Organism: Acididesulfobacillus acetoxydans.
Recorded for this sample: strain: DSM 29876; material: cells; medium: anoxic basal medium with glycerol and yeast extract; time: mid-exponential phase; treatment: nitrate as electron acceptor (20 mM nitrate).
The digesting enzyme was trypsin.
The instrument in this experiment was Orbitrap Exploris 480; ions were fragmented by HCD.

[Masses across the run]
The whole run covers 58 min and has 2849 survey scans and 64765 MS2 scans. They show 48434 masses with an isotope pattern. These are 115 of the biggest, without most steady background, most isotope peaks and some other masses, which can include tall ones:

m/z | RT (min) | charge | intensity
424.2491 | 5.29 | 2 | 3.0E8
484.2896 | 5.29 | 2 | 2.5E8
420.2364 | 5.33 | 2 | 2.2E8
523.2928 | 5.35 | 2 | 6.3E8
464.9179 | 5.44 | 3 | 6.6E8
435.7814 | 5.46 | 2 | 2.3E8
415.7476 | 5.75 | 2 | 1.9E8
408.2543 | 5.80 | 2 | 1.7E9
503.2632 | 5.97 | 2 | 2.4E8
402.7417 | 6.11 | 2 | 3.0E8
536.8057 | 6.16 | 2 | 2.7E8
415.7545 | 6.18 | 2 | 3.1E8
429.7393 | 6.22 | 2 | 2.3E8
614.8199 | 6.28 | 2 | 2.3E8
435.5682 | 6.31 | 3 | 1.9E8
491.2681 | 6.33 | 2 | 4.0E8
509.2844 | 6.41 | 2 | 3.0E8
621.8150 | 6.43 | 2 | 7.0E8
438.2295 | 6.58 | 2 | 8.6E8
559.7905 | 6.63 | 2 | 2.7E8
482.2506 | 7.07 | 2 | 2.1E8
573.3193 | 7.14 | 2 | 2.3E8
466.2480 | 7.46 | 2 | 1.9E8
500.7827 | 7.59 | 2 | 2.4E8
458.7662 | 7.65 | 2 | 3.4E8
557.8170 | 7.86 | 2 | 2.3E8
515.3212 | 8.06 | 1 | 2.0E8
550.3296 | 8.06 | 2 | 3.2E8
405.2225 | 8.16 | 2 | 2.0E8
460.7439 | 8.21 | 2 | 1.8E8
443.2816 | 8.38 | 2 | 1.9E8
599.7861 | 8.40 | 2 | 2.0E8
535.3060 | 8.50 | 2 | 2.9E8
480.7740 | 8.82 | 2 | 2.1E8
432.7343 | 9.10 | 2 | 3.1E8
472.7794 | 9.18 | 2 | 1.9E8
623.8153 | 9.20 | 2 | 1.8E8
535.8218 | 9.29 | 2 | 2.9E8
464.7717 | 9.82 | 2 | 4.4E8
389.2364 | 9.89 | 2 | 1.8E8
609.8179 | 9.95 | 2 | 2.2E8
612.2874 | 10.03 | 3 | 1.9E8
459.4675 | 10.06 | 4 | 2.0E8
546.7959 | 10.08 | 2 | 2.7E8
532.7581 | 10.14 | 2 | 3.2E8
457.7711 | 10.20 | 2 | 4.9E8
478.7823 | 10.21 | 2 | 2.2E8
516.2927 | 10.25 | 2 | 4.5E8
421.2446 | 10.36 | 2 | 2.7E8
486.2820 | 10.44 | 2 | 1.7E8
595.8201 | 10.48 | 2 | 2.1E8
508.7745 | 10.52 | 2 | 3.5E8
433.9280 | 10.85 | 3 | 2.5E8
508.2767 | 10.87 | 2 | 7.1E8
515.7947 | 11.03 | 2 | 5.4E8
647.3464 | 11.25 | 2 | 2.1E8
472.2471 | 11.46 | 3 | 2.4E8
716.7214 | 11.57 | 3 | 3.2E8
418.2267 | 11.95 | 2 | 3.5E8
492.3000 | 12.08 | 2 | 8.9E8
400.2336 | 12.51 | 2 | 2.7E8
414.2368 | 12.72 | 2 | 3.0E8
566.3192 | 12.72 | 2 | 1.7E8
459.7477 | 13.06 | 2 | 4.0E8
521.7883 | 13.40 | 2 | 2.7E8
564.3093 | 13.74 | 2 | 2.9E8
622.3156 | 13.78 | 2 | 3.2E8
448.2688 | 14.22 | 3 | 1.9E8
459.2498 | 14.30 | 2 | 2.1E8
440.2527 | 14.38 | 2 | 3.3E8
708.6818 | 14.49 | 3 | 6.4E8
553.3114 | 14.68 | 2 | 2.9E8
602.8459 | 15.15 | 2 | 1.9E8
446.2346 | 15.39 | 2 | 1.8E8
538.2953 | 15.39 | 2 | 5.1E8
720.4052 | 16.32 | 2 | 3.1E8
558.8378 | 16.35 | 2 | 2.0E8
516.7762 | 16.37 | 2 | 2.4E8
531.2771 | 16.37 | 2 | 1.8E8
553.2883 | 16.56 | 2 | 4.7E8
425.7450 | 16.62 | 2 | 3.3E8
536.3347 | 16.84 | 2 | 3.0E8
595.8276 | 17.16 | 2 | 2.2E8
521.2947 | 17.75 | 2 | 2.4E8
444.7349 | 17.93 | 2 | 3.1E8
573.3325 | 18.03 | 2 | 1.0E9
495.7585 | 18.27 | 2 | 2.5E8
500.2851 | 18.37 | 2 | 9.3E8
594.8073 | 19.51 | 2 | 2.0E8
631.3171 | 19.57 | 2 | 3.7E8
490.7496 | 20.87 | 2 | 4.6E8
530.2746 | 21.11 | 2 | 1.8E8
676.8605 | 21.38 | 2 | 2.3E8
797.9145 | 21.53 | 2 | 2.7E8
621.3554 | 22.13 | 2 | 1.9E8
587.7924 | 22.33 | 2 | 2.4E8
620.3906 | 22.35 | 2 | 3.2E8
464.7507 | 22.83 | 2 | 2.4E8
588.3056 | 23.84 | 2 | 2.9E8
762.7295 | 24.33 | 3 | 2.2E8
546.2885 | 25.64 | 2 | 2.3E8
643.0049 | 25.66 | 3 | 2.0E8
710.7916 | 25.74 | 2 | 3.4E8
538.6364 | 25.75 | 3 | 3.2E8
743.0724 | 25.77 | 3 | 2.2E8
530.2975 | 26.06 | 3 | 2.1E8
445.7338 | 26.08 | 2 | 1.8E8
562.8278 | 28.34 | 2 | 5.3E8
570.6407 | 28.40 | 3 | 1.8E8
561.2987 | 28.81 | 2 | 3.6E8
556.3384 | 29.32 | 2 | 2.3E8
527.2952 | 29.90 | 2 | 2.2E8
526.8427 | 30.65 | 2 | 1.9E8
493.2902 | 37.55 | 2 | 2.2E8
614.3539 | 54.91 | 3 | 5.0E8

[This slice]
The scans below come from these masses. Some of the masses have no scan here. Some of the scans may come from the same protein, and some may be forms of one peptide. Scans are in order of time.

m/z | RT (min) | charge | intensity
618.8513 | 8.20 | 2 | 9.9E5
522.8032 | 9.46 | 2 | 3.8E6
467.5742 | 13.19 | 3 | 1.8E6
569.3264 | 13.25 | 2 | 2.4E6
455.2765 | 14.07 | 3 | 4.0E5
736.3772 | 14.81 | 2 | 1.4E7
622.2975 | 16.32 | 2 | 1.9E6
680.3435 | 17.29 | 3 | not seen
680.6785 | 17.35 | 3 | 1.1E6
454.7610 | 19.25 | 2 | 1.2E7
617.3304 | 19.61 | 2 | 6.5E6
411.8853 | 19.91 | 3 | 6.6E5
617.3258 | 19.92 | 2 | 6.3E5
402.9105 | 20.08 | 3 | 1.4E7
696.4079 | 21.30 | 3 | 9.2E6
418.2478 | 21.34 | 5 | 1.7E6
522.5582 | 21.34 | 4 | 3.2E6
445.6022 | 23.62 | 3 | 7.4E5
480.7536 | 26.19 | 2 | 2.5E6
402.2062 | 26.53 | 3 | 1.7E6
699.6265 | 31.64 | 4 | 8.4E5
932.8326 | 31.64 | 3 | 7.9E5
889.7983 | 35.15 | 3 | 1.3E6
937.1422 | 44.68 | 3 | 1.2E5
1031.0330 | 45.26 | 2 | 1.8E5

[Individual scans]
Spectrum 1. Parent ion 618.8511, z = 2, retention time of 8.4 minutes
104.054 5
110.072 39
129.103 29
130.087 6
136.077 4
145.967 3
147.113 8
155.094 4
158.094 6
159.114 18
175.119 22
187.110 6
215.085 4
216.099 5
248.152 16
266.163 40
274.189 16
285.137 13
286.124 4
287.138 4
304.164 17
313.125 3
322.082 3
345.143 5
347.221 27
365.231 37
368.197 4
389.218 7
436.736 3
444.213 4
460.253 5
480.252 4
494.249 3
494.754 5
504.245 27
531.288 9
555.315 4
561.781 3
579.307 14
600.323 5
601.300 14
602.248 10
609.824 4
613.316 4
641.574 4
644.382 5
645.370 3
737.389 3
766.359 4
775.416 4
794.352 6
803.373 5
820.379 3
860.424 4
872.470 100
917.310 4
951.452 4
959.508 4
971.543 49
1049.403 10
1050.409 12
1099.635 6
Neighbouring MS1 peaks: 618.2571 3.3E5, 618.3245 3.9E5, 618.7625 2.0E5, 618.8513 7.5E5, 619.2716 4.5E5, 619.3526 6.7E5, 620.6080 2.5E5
First choice: HKVPMIAAGGGAK
Match confidence: 0.99
Source protein: Leu/Ile/Val-binding protein homolog 5 (DEACI_1848, A0A8S0Y2U3)
Fragment annotation:
872.470  y10
971.543  y11
266.163  b2
110.072  imm H
365.231  b3
129.103  y1-H2O
347.221  b3-H2O
248.152  b2-H2O
531.288  y7
147.113  y1
389.218  y5
1099.635  y12
130.087  y1-NH3
460.253  y6
644.382  y8
104.054  imm M
775.416  y9
436.736  y10^2+

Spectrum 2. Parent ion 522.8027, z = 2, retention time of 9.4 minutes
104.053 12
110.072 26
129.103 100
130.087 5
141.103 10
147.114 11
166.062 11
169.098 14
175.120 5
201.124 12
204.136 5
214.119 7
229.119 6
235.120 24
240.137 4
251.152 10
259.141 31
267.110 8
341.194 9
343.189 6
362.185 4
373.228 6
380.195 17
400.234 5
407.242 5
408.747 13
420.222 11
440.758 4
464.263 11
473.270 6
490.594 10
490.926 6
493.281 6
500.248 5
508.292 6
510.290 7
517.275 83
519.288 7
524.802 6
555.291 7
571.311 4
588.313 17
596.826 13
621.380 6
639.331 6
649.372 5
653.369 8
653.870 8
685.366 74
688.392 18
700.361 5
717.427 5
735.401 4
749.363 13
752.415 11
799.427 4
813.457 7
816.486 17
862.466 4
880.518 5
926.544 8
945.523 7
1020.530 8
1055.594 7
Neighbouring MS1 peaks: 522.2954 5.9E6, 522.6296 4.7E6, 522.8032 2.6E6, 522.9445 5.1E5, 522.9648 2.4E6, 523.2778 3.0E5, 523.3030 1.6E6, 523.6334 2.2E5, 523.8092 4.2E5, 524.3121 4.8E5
First choice: VEKVEDVVK
Match confidence: 0.99
Source protein: Polyribonucleotide nucleotidyltransferase (pnp, A0A8S0WH99)
Fragment annotation:
129.103  y1-H2O
688.392  y6
816.486  y7
408.747  y7^2+
201.124  a2
147.114  y1
464.263  y8-H2O^2+
945.523  y8
473.270  y8^2+
229.119  b2
130.087  y1-NH3
400.234  y7-NH3^2+
700.361  b6
799.427  b7
571.311  y5-H2O
Probable second peptide in the scan: MKLHELKPAPGSTR, charge 3, m/z 522.29; its peaks: y1 175.120, b3 373.228, y4 420.222, b4 510.290, y5 517.275, y6 588.313, b5 639.331, y7 685.366, b6 752.415, y8 813.457, b7 880.518, y9 926.544, y10 1055.594

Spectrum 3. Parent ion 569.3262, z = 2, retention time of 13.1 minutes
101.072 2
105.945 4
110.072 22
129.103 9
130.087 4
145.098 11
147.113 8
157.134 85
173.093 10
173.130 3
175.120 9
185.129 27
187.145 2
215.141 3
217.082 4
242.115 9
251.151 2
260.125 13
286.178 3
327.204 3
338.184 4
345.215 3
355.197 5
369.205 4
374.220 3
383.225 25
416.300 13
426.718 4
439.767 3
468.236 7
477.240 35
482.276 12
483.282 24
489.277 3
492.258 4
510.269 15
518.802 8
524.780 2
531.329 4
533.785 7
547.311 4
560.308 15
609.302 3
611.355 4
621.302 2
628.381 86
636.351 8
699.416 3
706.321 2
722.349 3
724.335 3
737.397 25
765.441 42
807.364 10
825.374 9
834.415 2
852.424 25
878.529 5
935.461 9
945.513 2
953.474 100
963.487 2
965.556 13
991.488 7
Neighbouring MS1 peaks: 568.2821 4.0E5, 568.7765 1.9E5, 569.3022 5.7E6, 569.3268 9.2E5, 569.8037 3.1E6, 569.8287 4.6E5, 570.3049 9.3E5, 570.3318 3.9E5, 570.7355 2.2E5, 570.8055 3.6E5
First choice: TASIHPDKIR
Match confidence: 0.99
Source protein: Polyribonucleotide nucleotidyltransferase (pnp, A0A8S0WH99)
Fragment annotation:
628.381  y5
765.441  y6
383.225  y6^2+
483.282  y8^2+
110.072  imm H
510.269  b5
260.125  b3
965.556  y8
416.300  y3
482.276  a5
145.098  a2
173.093  b2
175.120  y1
242.115  b3-H2O
518.802  y9^2+
355.197  b4-H2O
878.529  y7
531.329  y4
338.184  internal-SIH
492.258  b5-H2O
611.355  y5-NH3
439.767  y7^2+
374.220  y6-H2O^2+
722.349  b7
251.151  internal-IH
945.513  b9-H2O

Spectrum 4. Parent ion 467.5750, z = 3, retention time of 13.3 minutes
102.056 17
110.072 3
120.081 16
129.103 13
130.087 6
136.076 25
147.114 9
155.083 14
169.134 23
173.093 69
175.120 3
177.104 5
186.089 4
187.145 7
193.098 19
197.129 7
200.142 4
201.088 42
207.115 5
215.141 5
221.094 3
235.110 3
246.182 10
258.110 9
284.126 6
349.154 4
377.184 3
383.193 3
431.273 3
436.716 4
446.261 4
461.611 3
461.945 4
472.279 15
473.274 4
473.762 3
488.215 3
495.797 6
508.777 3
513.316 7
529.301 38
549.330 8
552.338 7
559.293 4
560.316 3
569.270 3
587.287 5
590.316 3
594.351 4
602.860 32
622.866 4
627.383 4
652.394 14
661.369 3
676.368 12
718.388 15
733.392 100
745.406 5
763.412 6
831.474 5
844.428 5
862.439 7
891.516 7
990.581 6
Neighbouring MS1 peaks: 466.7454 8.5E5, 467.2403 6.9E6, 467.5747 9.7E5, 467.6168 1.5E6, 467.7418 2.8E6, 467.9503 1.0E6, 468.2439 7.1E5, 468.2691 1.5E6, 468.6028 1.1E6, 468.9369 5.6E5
First choice: GYYANLGTEAGKR as its M+1 isotope
Match confidence: 0.90
Source protein: HD/PDEase domain protein (DEACI_1804, A0A8S0WXT8)
Fragment annotation:
136.076  imm Y
193.098  a2
102.056  imm E
718.388  y7
831.474  y8
590.316  y11^2+
661.369  y6
175.120  y1
431.273  y4
508.777  y10^2+
221.094  b2
560.316  y5

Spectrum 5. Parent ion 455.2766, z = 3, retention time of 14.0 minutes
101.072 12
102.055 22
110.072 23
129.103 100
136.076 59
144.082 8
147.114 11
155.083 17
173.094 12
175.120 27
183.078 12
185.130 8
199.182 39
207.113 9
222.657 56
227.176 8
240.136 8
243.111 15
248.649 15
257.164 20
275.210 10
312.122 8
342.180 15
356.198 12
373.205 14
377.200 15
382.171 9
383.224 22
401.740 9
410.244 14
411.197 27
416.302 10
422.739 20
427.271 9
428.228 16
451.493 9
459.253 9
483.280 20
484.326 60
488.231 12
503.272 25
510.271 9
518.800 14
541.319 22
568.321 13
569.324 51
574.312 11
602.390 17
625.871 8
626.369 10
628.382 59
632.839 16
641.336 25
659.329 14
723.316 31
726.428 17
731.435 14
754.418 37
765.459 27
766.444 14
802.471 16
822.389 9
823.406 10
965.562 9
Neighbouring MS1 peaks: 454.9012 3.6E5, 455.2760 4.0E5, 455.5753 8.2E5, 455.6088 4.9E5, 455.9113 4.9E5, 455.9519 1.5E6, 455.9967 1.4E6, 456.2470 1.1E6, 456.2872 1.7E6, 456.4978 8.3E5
Compared with scan 3, this peptide measures about 226.17 Da heavier. Shared peaks include that scan's y1, y3, y5, y6^2+, y8, y8^2+ and y9^2+.
First choice: IITASIHPDKIR
Match confidence: 0.99
Source protein: Polyribonucleotide nucleotidyltransferase (pnp, A0A8S0WH99)
Fragment annotation:
628.382  y5
569.324  y10^2+
199.182  a2
175.120  y1
110.072  imm H
383.224  y6^2+
257.164  y4-H2O^2+
483.280  y8^2+
518.800  y9^2+
416.302  y3
626.369  y11^2+ isotope
965.562  y8
227.176  b2
625.871  y11^2+

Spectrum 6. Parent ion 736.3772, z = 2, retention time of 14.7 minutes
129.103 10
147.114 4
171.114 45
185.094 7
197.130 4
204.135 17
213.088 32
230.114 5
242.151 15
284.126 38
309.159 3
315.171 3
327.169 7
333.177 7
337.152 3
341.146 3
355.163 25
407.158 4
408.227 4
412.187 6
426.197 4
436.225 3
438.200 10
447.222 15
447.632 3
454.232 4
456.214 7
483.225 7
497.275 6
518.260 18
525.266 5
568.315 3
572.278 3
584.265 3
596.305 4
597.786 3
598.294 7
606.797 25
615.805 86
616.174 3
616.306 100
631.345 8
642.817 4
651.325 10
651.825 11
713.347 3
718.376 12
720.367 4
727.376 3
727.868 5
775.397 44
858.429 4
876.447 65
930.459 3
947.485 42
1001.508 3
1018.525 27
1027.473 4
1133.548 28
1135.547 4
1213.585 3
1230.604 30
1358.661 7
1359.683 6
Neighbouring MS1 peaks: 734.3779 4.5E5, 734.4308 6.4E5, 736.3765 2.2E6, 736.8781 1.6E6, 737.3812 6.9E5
First choice: IGAPDAATGSLANEGK
Match confidence: 0.99
Source protein: Leu/Ile/Val-binding protein homolog 5 (DEACI_1848, A0A8S0Y2U3)
Fragment annotation:
616.306  y13^2+ isotope
615.805  y13^2+
876.447  y9
171.114  b2
775.397  y8
947.485  y10
284.126  internal-APD
213.088  internal-PD
1230.604  y13
1133.548  y12
1018.525  y11
355.163  internal-APDA
606.797  y13-H2O^2+
518.260  y5
204.135  y2
242.151  b3
447.222  y4
718.376  y7
651.825  y14^2+ isotope
651.325  y14^2+
129.103  y1-H2O
631.345  y6
456.214  internal-PDAAT
1358.661  y15
185.094  internal-PD-CO
333.177  y3
497.275  a6
525.266  b6
230.114  internal-ATG
727.868  precursor-NH3^2+
454.232  b5
147.114  y1
858.429  y9-H2O
596.305  b7
341.146  internal-GAPD
436.225  b5-H2O
1213.585  y13-NH3
568.315  a7
727.376  precursor-H2O^2+
930.459  y10-NH3
315.171  y3-H2O

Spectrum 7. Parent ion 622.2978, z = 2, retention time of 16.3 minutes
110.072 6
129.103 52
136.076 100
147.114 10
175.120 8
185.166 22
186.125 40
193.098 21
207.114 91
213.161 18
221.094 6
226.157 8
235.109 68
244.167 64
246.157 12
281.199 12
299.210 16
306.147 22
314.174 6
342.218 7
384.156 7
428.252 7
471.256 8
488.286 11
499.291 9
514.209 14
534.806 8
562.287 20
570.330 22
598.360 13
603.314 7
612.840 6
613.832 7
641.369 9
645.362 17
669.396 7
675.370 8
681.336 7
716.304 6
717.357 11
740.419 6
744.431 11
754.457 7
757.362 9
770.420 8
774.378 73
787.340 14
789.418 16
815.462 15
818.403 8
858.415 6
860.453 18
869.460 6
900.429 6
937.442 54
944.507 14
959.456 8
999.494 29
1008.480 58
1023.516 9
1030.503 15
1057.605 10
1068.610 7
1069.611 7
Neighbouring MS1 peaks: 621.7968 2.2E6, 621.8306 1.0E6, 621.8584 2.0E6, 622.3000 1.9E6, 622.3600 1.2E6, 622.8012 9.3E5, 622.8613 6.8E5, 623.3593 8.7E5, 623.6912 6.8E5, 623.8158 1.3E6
First choice: AYAYGNDLEAR as its M+1 isotope
Match confidence: 0.90
Runners-up: GYYANLGTEAGK (prob. 0.05)
Source protein: Alcohol dehydrogenase (DEACI_1273, A0A8S0X475)
Fragment annotation (best match):
136.076  imm Y
207.114  a2
774.378  y7
235.109  b2
1008.480  y9
937.442  y8
306.147  b3
193.098  internal-YG-CO
246.157  y2
488.286  y4
717.357  y6
175.120  y1
471.256  y4-NH3
603.314  y5
314.174  internal-LEA
221.094  internal-YG
Probable second peptide in the scan: GKIEAVGGKVEVG, charge 2, m/z 621.86; its peaks: b2 186.125, b3 299.210, b4 428.252, b5 499.291, b6 598.360, y7 645.362, y8 744.431, y9 815.462, y10 944.507, b11 1068.610

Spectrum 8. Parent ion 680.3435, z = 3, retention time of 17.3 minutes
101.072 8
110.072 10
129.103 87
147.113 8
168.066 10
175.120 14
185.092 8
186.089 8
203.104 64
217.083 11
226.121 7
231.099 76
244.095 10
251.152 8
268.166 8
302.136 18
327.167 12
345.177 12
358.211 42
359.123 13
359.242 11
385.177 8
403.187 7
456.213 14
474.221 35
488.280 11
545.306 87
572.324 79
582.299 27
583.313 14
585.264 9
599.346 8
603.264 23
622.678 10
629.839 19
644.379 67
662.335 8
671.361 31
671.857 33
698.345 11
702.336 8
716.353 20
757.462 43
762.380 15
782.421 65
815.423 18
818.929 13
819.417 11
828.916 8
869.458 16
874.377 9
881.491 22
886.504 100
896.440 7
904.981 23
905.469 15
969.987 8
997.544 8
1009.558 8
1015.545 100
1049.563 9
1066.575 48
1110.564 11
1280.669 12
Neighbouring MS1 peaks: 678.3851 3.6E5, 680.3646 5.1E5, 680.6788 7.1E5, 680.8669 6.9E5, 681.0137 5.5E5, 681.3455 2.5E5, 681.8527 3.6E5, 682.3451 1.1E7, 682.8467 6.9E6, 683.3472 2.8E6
First choice: TEATLNEDVGQVTVSHPGGK
Match confidence: 0.99
Source protein: Ferredoxin (DEACI_1001, A0A8S0W241)
Fragment annotation:
129.103  y1-H2O
231.099  b2
782.421  y8
203.104  a2
1066.575  y11
358.211  y4
582.299  y6
904.981  y18^2+
881.491  y9
302.136  b3
869.458  y17^2+
762.380  y15^2+
583.313  y12^2+
359.123  internal-NED
818.929  y16^2+
1280.669  y13
110.072  imm H
1049.563  y11-NH3
874.377  b8
147.113  y1
101.072  imm Q
385.177  b4-H2O
1009.558  y10
896.440  y18-NH3^2+
403.187  b4
Probable second peptide in the scan: TDKEELVGEALR, charge 2, m/z 680.36; its peaks: y1 175.120, b2 217.083, b3 345.177, y3 359.242, b4 474.221, y5 545.306, b5 603.264, y6 644.379, b6 716.353, y7 757.462, b7 815.423, y8 886.504, y9 1015.545

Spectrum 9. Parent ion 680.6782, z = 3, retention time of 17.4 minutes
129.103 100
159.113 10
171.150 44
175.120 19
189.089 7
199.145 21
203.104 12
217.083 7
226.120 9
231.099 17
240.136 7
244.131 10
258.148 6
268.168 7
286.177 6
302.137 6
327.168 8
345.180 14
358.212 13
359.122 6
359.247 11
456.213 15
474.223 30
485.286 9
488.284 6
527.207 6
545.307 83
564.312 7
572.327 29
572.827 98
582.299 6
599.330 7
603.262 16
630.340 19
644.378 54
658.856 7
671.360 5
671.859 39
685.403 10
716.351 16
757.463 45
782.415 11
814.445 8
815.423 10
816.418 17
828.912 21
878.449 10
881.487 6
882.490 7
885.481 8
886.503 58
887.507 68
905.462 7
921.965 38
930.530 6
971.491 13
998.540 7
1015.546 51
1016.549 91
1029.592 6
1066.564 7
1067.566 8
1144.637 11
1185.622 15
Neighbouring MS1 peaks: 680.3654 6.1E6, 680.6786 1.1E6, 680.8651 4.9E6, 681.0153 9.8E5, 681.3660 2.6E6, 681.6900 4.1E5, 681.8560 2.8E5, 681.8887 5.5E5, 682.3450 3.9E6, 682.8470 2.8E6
First choice: TEATLNEDVGQVTVSHPGGK as its M+1 isotope
Match confidence: 0.65
Source protein: Ferredoxin (DEACI_1001, A0A8S0W241), if the peptide is right
Fragment annotation:
129.103  y1-H2O
231.099  b2
358.212  y4
203.104  a2
782.415  y8
244.131  y3-NH3
1067.566  y11 isotope
1066.564  y11
882.490  y9 isotope
582.299  y6
302.137  b3
881.487  y9

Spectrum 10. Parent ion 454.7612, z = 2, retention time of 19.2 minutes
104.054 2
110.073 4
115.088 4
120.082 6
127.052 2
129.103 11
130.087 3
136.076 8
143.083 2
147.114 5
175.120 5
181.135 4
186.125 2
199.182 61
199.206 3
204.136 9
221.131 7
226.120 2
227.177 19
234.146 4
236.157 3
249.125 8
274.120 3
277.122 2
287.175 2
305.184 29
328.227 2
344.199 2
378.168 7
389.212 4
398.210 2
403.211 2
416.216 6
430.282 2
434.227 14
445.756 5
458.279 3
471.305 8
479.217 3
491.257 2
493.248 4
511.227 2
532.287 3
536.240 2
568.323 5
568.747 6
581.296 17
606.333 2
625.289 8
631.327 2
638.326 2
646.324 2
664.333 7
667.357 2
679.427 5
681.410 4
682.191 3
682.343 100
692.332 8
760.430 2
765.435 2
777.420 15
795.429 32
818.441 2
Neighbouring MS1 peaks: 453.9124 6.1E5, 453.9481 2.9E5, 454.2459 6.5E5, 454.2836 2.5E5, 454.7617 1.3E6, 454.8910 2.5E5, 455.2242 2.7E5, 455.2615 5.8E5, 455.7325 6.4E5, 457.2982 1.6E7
First choice: ILTFETGK
Match confidence: 0.99
Source protein: Polyribonucleotide nucleotidyltransferase (pnp, A0A8S0WH99)
Fragment annotation:
682.343  y6
199.182  a2
795.429  y7
305.184  y3
227.177  b2
581.296  y5
777.420  y7-H2O
434.227  y4
129.103  y1-H2O
204.136  y2
249.125  internal-TF
664.333  y6-H2O
221.131  internal-TF-CO
378.168  internal-TFE
120.082  imm F
416.216  y4-H2O
147.114  y1
445.756  precursor-H2O^2+
389.212  y7-H2O^2+
479.217  internal-TFET
130.087  y1-NH3
277.122  internal-FE
287.175  y3-H2O
328.227  b3
186.125  y2-H2O

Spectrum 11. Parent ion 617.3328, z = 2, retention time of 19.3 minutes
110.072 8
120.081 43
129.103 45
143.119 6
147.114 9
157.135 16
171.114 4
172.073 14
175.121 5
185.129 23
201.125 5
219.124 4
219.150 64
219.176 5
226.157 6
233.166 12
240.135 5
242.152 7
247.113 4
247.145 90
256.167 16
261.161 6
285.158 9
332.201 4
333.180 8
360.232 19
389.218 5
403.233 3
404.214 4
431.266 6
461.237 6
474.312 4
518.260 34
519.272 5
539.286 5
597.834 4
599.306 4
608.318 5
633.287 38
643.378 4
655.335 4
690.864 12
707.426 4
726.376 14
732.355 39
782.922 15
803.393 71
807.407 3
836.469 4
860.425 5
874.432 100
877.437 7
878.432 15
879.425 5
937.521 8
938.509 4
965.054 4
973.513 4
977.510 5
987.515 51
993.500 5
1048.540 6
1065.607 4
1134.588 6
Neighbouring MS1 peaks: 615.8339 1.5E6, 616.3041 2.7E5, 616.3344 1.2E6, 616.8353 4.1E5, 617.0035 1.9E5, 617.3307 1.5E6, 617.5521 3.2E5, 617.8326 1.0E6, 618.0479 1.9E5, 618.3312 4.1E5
First choice: VFIAAVDGGAGEK
Match confidence: 0.99
Source protein: Polyribonucleotide nucleotidyltransferase (pnp, A0A8S0WH99)
Fragment annotation:
874.432  y10
247.145  b2
803.393  y9
219.150  a2
987.515  y11
129.103  y1-H2O
120.081  imm F
732.355  y8
633.287  y7
518.260  y6
185.129  internal-IA
360.232  b3
157.135  internal-IA-CO
256.167  internal-IAA
233.166  internal-FI-CO
147.114  y1
333.180  y3
242.152  internal-AAV
261.161  internal-FI
461.237  y5
143.119  internal-AV-CO
1134.588  y12
431.266  b4
332.201  internal-FIA
404.214  y4
171.114  internal-AV
403.233  internal-FIAA
Probable second peptide in the scan: NGIIAADEKTEAYLKGR, charge 3, m/z 617.00; its peaks: b2 172.073, y1 175.121, b3 285.158, y6 707.426, y7 836.469, y8 937.521, y9 1065.607

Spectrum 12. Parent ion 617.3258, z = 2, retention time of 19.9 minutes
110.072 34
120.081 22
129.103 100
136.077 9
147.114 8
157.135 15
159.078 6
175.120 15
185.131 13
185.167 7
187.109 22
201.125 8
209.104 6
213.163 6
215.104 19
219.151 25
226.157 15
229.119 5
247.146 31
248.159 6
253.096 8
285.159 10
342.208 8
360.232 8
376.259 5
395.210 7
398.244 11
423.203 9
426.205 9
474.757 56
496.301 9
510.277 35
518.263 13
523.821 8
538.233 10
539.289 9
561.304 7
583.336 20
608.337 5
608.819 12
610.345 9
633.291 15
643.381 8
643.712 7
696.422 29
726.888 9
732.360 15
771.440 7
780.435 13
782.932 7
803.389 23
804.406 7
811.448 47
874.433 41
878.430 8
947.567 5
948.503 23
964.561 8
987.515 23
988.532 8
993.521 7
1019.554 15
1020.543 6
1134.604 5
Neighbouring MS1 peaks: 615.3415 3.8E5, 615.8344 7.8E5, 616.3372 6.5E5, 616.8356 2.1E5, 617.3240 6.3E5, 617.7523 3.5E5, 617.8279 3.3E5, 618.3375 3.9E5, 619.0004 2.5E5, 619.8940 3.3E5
First choice: DVAHDLSHALR
Match confidence: 0.99
Source protein: HD/PDEase domain protein (DEACI_1804, A0A8S0WXT8)
Fragment annotation:
474.757  y8^2+
811.448  y7
510.277  y9^2+
110.072  imm H
696.422  y6
948.503  y8
187.109  a2
583.336  y5
215.104  b2
175.120  y1
1019.554  y9
608.819  precursor-NH3^2+
538.233  b5
496.301  y4
423.203  b4
Probable second peptide in the scan: VFIAAVDGGAGEK, charge 2, m/z 617.33; its peaks: y1 147.114, b2 247.146, b3 360.232, y6 518.263, y7 633.291, y8 732.360, y10 874.433, y11 987.515

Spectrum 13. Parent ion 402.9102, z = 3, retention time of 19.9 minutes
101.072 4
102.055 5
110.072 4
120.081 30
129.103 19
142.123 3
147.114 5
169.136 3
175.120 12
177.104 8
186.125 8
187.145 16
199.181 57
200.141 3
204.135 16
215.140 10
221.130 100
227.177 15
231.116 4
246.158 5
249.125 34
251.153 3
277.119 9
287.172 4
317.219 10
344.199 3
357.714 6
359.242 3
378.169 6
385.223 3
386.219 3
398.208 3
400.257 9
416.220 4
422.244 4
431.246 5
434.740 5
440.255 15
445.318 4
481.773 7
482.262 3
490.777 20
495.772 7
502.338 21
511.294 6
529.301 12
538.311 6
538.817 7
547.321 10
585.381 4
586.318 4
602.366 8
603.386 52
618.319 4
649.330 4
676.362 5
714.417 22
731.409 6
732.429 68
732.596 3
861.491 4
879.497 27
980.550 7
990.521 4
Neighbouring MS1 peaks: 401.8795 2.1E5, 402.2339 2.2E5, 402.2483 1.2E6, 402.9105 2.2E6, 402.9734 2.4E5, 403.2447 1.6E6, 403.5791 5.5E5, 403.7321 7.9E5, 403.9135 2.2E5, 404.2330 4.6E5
Compared with scan 10, the neutral mass is about 298.20 Da heavier. Shared peaks include scan 10's b2, y1 and y2. Moved by the same mass: scan 10's y3 to 603.386 (y6 here), y4 to 732.429 (y7 here), y5 to 879.497 (y8 here), y6 to 980.550 (y9 here).
First choice: ILTFETGKIGK
Match confidence: 0.99
Source protein: Polyribonucleotide nucleotidyltransferase (pnp, A0A8S0WH99)
Fragment annotation:
221.130  internal-TF-CO
732.429  y7
199.181  a2
603.386  y6
249.125  internal-TF
120.081  imm F
879.497  y8
714.417  y7-H2O
502.338  y5
490.777  y9^2+
129.103  y1-H2O
187.145  internal-LT-CO
204.135  y2
227.177  b2
440.255  y8^2+
215.140  internal-LT
547.321  y10^2+
317.219  y3
277.119  internal-FE
400.257  internal-TGKI
186.125  y2-H2O
481.773  y9-H2O^2+
538.817  y10-H2O^2+ isotope
980.550  y9
378.169  internal-TFE
538.311  y10-H2O^2+
357.714  y7-H2O^2+
102.055  imm E
431.246  y8-H2O^2+
147.114  y1
287.172  internal-TGK
445.318  y4
861.491  y8-H2O
231.116  internal-TF-H2O
585.381  y6-H2O
586.318  b5-H2O
482.262  y9-NH3^2+

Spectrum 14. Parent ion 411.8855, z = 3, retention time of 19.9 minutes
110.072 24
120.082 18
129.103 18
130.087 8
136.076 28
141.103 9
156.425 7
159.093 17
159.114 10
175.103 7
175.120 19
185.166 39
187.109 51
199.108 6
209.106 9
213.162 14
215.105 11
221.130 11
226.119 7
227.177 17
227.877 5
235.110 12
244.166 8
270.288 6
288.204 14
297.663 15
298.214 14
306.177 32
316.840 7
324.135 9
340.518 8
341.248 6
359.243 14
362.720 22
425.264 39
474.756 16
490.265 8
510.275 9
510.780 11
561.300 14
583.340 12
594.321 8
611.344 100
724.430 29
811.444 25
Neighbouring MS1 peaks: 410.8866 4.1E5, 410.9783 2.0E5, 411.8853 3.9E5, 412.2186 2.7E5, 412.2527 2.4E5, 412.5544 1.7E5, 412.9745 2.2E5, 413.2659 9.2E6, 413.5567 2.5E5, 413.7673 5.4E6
Same neutral mass as scan 12, in a different charge state and at about the same time. Recurring here: that scan's b2, y1, y5, y7, y8^2+ and y9^2+.
First choice: DVAHDLSHALR
Match confidence: 0.99
Source protein: HD/PDEase domain protein (DEACI_1804, A0A8S0WXT8)
Fragment annotation:
187.109  a2
811.444  y7
110.072  imm H
175.120  y1
474.756  y8^2+
288.204  y2
359.243  y3
583.340  y5
215.105  b2
510.780  y9^2+ isotope
510.275  y9^2+
340.518  y9^3+
316.840  y8^3+

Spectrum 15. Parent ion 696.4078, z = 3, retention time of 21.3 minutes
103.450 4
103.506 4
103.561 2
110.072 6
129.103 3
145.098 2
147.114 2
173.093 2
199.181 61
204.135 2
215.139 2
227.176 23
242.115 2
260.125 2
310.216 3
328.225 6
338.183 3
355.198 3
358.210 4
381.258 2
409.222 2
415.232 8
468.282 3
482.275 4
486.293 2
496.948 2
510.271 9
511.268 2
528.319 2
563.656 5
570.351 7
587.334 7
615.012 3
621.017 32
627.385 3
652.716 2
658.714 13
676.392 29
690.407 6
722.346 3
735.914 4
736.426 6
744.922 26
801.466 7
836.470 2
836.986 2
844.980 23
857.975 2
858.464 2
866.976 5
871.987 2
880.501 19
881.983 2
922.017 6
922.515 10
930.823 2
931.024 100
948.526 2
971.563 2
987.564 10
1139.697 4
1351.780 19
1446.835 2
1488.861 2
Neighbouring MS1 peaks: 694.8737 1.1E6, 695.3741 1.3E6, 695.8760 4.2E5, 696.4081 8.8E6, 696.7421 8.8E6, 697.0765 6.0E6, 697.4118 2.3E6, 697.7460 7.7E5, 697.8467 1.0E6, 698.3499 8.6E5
Against scan 5, the neutral mass is about 723.39 Da heavier. The peaks in common include scan 5's b2. Moved by the same mass, divided by the ion's charge: that scan's y3 to 1139.697 (y11 here), y5 to 1351.780 (y13 here), y6^2+ to 744.922 (y14^2+ here), y8^2+ to 844.980 (y16^2+ here), y9^2+ to 880.501 (y17^2+ here).
First choice: IITASIHPDKIRDVIGPGGK
Match confidence: 0.99
Source protein: Polyribonucleotide nucleotidyltransferase (pnp, A0A8S0WH99)
Fragment annotation:
931.024  y18^2+
199.181  a2
621.017  y18^3+
676.392  y13^2+
744.922  y14^2+
227.176  b2
844.980  y16^2+
880.501  y17^2+
1351.780  y13
658.714  y19^3+
987.564  y19^2+
922.515  y18-NH3^2+
415.232  y5
801.466  y15^2+
587.334  y17^3+
570.351  y11^2+
110.072  imm H
922.017  y18-H2O^2+
690.407  precursor-H2O^3+
328.225  b3
735.914  y14-H2O^2+
358.210  y4
1139.697  y11
468.282  b5-H2O
129.103  y1-H2O
338.183  internal-SIH
310.216  b3-H2O
627.385  y7
215.139  internal-IT
204.135  y2
147.114  y1
260.125  internal-TAS
871.987  y17-NH3^2+
528.319  y6
173.093  internal-TA
836.470  y16-NH3^2+
409.222  internal-ASIH
145.098  internal-TA-CO
486.293  b5
242.115  internal-TAS-H2O
948.526  b9

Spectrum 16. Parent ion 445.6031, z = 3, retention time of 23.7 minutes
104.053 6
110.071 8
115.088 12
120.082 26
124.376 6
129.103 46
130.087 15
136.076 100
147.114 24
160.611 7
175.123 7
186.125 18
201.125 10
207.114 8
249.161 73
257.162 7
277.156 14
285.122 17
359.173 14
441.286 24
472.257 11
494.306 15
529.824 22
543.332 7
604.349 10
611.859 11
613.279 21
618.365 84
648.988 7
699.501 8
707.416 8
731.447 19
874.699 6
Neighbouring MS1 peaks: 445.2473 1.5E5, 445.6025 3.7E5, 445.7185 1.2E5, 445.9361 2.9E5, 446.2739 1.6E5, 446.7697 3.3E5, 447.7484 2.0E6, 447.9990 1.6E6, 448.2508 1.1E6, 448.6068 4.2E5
First choice: LYAAGKIPGGFIK
Match confidence: 0.90
Source protein: Polyribonucleotide nucleotidyltransferase (pnp, A0A8S0WH99)
Fragment annotation:
136.076  imm Y
618.365  y6
249.161  a2
129.103  y1-H2O
120.082  imm F
147.114  y1
529.824  y11^2+
731.447  y7
186.125  internal-GK
494.306  y10^2+
130.087  y1-NH3
277.156  b2
359.173  internal-PGGF
472.257  internal-PGGFI
604.349  b6
257.162  internal-AGK

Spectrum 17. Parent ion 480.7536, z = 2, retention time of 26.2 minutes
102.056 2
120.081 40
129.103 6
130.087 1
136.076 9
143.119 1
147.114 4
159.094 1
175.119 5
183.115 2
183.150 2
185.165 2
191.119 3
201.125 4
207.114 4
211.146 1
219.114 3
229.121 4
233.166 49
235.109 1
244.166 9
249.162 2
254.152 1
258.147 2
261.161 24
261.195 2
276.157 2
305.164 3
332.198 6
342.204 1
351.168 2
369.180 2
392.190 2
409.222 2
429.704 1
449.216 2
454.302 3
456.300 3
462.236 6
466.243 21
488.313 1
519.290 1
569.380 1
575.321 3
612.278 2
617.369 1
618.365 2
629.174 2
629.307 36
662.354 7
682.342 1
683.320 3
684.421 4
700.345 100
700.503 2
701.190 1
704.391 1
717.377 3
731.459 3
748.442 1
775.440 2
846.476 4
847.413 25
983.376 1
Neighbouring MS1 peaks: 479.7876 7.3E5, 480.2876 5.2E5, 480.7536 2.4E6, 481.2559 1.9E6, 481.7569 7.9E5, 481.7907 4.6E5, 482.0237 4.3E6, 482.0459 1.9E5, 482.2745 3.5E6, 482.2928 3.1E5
First choice: LFAYGSFR
Match confidence: 0.99
Source protein: HD/PDEase domain protein (DEACI_1804, A0A8S0WXT8)
Fragment annotation:
700.345  y6
233.166  a2
120.081  imm F
629.307  y5
847.413  y7
261.161  b2
466.243  y4
136.076  imm Y
332.198  b3
175.119  y1
207.114  internal-AY-CO
191.119  internal-FA-CO
219.114  internal-FA
305.164  y2-NH3
683.320  y6-NH3
449.216  y4-NH3
409.222  y3
612.278  y5-NH3
235.109  internal-AY
Probable second peptide in the scan: EGLSLWEK, charge 2, m/z 481.26; its peaks: y1 147.114, y2 276.157, y3 462.236, y4 575.321, y5 662.354, y6 775.440

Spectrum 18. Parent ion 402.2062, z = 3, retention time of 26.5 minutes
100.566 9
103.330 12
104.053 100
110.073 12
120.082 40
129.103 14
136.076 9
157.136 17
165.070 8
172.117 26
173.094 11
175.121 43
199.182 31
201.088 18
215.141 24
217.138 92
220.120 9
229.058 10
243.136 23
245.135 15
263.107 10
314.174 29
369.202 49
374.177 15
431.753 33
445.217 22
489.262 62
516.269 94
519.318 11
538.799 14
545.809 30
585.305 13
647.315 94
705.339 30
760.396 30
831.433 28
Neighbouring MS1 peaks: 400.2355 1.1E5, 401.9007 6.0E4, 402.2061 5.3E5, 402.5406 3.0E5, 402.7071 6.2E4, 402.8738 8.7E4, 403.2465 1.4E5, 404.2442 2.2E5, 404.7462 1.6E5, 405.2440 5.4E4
First choice: MLEAIMFGHR
Match confidence: 0.99
Source protein: Polyribonucleotide nucleotidyltransferase (pnp, A0A8S0WH99)
Fragment annotation:
104.053  imm M
647.315  y5
516.269  y4
217.138  a2
369.202  y3
175.121  y1
120.082  imm F
760.396  y6
314.174  internal-LEA
831.433  y7
215.141  internal-LE-CO
243.136  internal-LE
445.217  b4
201.088  internal-EA
374.177  b3
245.135  b2
110.073  imm H
173.094  internal-EA-CO

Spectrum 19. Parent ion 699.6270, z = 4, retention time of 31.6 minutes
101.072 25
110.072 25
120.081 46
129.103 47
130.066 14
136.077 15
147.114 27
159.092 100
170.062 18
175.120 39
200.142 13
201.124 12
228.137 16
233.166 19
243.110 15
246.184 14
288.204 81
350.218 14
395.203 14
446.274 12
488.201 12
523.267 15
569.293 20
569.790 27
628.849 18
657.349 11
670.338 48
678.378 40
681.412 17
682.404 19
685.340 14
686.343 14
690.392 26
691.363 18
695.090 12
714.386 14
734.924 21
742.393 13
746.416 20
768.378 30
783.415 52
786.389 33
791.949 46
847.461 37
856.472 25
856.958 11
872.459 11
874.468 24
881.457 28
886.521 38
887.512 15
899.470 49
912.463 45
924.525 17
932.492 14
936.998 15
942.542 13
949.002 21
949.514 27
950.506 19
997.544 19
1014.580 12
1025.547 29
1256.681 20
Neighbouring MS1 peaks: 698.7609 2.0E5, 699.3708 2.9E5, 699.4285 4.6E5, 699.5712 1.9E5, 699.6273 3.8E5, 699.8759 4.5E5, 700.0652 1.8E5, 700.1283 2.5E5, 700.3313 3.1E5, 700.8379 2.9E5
First choice: LVHDGYTLWQNLVNQQGGLNVNGKK
Match confidence: 0.99
Source protein: Leu/Ile/Val-binding protein homolog 5 (DEACI_1848, A0A8S0Y2U3)
Fragment annotation:
159.092  imm W
783.415  y15-NH3^2+
899.470  b8
129.103  y1-H2O
791.949  y15^2+
678.378  y13^2+
886.521  y9
847.461  y16-NH3^2+
786.389  b7
768.378  b7-H2O
881.457  b8-H2O
147.114  y1
101.072  imm Q
110.072  imm H
734.924  y14^2+
949.002  y17^2+
1256.681  y12
997.544  y10-NH3
628.849  y12^2+
228.137  internal-NL
136.077  imm Y
243.110  internal-QN
685.340  b6
350.218  b3
200.142  internal-NL-CO
1014.580  y10
446.274  y4
Probable second peptide in the scan: DDGSLEIFQGYR, charge 2, m/z 700.33; its peaks: y1 175.120, b5 488.201, y4 523.267, y5 670.338, y7 912.463, y8 1025.547

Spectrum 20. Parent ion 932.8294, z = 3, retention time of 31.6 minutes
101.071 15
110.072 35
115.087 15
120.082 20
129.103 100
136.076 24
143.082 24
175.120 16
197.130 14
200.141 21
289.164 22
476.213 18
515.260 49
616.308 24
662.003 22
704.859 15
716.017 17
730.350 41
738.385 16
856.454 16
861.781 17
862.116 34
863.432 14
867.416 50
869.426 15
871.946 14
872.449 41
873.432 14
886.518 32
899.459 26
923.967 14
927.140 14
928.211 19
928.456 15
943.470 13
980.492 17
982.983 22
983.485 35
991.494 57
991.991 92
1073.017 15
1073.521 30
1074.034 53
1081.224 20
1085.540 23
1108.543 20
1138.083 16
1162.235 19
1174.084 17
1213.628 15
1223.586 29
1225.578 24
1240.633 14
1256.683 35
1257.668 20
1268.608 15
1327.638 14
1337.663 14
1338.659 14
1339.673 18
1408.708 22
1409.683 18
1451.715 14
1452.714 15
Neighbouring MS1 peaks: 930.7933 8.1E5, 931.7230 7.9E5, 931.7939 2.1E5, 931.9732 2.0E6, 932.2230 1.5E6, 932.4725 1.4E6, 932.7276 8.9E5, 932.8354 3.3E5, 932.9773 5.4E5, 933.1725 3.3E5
First choice: LVHDGYTLWQNLVN(+0.98)QQGGLNVNGKK
Match confidence: 0.25
Runners-up: LVHDGYTLWQNLVNQQ(+0.98)GGLNVNGKK (prob. 0.15); LVHDGYTLWQNLVNQ(+0.98)QGGLNVNGKK (prob. 0.15); LVHDGYTLWQNLVNQQGGLNVNGKK as its M+1 isotope (prob. 0.15)
Source protein: Leu/Ile/Val-binding protein homolog 5 (DEACI_1848, A0A8S0Y2U3), if the peptide is right
Fragment annotation (best match):
129.103  y1-H2O
110.072  imm H
886.518  y9
899.459  b8
136.076  imm Y
1085.540  b9
1138.083  y20^2+
856.454  y16^2+
101.071  imm Q
1240.633  y12-NH3
1327.638  b11
927.140  precursor-NH3^3+

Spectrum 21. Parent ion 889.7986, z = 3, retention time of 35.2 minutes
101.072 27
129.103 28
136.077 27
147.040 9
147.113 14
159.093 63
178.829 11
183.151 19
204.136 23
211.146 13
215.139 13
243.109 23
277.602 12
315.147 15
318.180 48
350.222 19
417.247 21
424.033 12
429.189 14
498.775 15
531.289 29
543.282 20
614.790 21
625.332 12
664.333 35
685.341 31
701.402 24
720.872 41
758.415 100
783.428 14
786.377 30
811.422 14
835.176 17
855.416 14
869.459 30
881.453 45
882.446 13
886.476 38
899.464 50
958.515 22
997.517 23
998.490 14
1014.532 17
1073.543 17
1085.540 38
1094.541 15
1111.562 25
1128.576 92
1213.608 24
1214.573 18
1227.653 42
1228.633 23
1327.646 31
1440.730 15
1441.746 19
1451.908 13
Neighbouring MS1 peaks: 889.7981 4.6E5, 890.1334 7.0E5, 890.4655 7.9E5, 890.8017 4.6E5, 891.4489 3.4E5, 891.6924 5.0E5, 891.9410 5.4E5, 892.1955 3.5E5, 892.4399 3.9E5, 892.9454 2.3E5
Compared with scan 19, this peptide measures about 128.10 Da lighter. Shared peaks include scan 19's b3, b6, b7, b8 and y1. Moved by the same mass: that scan's y9 to 758.415 (y8 here), y10 to 886.476 (y9 here), y12 to 1128.576 (y11 here).
First choice: LVHDGYTLWQNLVNQQGGLNVNGK
Match confidence: 0.99
Source protein: Leu/Ile/Val-binding protein homolog 5 (DEACI_1848, A0A8S0Y2U3)
Fragment annotation:
758.415  y8
1128.576  y11
159.093  imm W
899.464  b8
318.180  y3
881.453  b8-H2O
1227.653  y12
720.872  b12^2+
1085.540  b9
886.476  y9
664.333  b11^2+
1327.646  b11
685.341  b6
869.459  y9-NH3
786.377  b7
531.289  y5
129.103  y1-H2O
136.077  imm Y
101.072  imm Q
1111.562  y11-NH3
1213.608  b10
701.402  y7
997.517  y10-NH3
243.109  internal-QN
204.136  y2
417.247  y4
543.282  b9^2+
350.222  b3
1073.543  y19^2+
1014.532  y10
315.147  internal-WQ
1440.730  b12
429.189  internal-WQN
147.113  y1
215.139  internal-TL
882.446  b15-H2O^2+

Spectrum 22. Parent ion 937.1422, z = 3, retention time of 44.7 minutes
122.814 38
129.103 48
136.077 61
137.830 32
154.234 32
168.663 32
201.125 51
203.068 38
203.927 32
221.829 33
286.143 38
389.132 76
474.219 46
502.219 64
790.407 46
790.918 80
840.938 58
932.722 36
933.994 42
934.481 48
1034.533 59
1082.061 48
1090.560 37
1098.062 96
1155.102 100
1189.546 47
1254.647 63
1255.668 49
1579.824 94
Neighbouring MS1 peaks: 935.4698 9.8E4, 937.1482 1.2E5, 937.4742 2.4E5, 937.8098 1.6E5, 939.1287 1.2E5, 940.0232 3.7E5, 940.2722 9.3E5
First choice: DSEGILGASLWTPDLPYKDDIFGTAK
Match confidence: 0.90
Source protein: Leu/Ile/Val-binding protein homolog 5 (DEACI_1848, A0A8S0Y2U3)
Fragment annotation:
1098.062  y20^2+
1579.824  y14
389.132  b4
502.219  b5
1254.647  y11
136.077  imm Y
840.938  y15^2+
201.125  y2-NH3
129.103  y1-H2O
790.407  y14^2+
203.068  b2

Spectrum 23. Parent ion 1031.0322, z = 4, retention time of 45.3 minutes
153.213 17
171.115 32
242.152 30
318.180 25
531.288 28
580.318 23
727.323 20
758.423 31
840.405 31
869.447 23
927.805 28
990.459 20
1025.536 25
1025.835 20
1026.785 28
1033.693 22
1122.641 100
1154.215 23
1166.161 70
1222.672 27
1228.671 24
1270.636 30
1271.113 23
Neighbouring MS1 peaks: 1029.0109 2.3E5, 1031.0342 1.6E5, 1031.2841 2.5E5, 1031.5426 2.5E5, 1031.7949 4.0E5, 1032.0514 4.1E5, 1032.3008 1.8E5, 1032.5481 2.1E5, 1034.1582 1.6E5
First choice: IGAPDAATGSLANEGKLVHDGYTLWQNLVNQQGGLNVNGK as its M+1 isotope
Match confidence: 0.35
Runners-up: IGAPDAATGSLANEGKLVHDGYTLWQN(+0.98)LVNQQGGLNVNGK (prob. 0.05); IGAPDAATGSLANEGKLVHDGYTLWQNLVN(+0.98)QQGGLNVNGK (prob. 0.05); IGAPDAATGSLAN(+0.98)EGKLVHDGYTLWQNLVNQQGGLNVNGK (prob. 0.05)
Source protein: Leu/Ile/Val-binding protein homolog 5 (DEACI_1848, A0A8S0Y2U3), if the peptide is right
Fragment annotation (best match):
171.115  b2
758.423  y8
242.152  b3
531.288  y5
1025.536  b12
318.180  y3
869.447  y9-NH3

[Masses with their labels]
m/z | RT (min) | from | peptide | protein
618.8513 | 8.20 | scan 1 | HKVPMIAAGGGAK | Leu/Ile/Val-binding protein homolog 5 (A0A8S0Y2U3)
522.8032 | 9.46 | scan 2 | VEKVEDVVK | pnp
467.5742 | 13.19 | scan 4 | GYYANLGTEAGKR as its M+1 isotope | HD/PDEase domain protein (A0A8S0WXT8)
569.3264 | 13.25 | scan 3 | TASIHPDKIR | pnp
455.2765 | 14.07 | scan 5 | IITASIHPDKIR | pnp
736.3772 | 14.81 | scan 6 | IGAPDAATGSLANEGK | Leu/Ile/Val-binding protein homolog 5 (A0A8S0Y2U3)
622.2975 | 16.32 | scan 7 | AYAYGNDLEAR as its M+1 isotope | Alcohol dehydrogenase (A0A8S0X475)
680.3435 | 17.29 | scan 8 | TEATLNEDVGQVTVSHPGGK | Ferredoxin (A0A8S0W241)
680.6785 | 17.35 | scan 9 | TEATLNEDVGQVTVSHPGGK as its M+1 isotope (uncertain) | Ferredoxin (A0A8S0W241), if the peptide is right
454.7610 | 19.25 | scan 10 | ILTFETGK | pnp
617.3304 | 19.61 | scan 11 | VFIAAVDGGAGEK | pnp
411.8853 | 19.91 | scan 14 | DVAHDLSHALR | HD/PDEase domain protein (A0A8S0WXT8)
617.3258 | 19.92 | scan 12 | DVAHDLSHALR | HD/PDEase domain protein (A0A8S0WXT8)
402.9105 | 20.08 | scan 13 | ILTFETGKIGK | pnp
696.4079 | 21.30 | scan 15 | IITASIHPDKIRDVIGPGGK | pnp
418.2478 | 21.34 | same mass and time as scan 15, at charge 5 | IITASIHPDKIRDVIGPGGK | pnp
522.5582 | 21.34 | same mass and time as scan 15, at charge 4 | IITASIHPDKIRDVIGPGGK | pnp
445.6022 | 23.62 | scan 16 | LYAAGKIPGGFIK | pnp
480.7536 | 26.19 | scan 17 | LFAYGSFR | HD/PDEase domain protein (A0A8S0WXT8)
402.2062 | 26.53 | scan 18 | MLEAIMFGHR | pnp
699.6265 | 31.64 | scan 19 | LVHDGYTLWQNLVNQQGGLNVNGKK | Leu/Ile/Val-binding protein homolog 5 (A0A8S0Y2U3)
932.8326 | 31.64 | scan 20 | LVHDGYTLWQNLVN(+0.98)QQGGLNVNGKK (only a guess) | Leu/Ile/Val-binding protein homolog 5 (A0A8S0Y2U3), if the peptide is right
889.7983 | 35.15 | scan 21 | LVHDGYTLWQNLVNQQGGLNVNGK | Leu/Ile/Val-binding protein homolog 5 (A0A8S0Y2U3)
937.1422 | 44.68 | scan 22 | DSEGILGASLWTPDLPYKDDIFGTAK | Leu/Ile/Val-binding protein homolog 5 (A0A8S0Y2U3)
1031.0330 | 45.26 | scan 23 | IGAPDAATGSLANEGKLVHDGYTLWQNLVNQQGGLNVNGK as its M+1 isotope (only a guess) | Leu/Ile/Val-binding protein homolog 5 (A0A8S0Y2U3), if the peptide is right

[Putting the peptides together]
- Scans 1, 6, 19, 21 and 22: 5 peptides of Leu/Ile/Val-binding protein homolog 5 (DEACI_1848, A0A8S0Y2U3). These scans cover residues 46-86, 138-150 and 286-311 of its 417 residues. Scans 20 and 23 may belong here too.
- Scans 2, 3, 5, 10, 11, 13, 15, 16 and 18: 9 peptides of Polyribonucleotide nucleotidyltransferase (pnp, A0A8S0WH99). These scans cover residues 16-26, 68-80, 202-211, 560-579, 600-612 and 670-678 of its 718 residues.
- Scans 4, 12, 14 and 17: 3 peptides of HD/PDEase domain protein (DEACI_1804, A0A8S0WXT8). These scans cover residues 23-33, 136-143 and 163-175 of its 206 residues.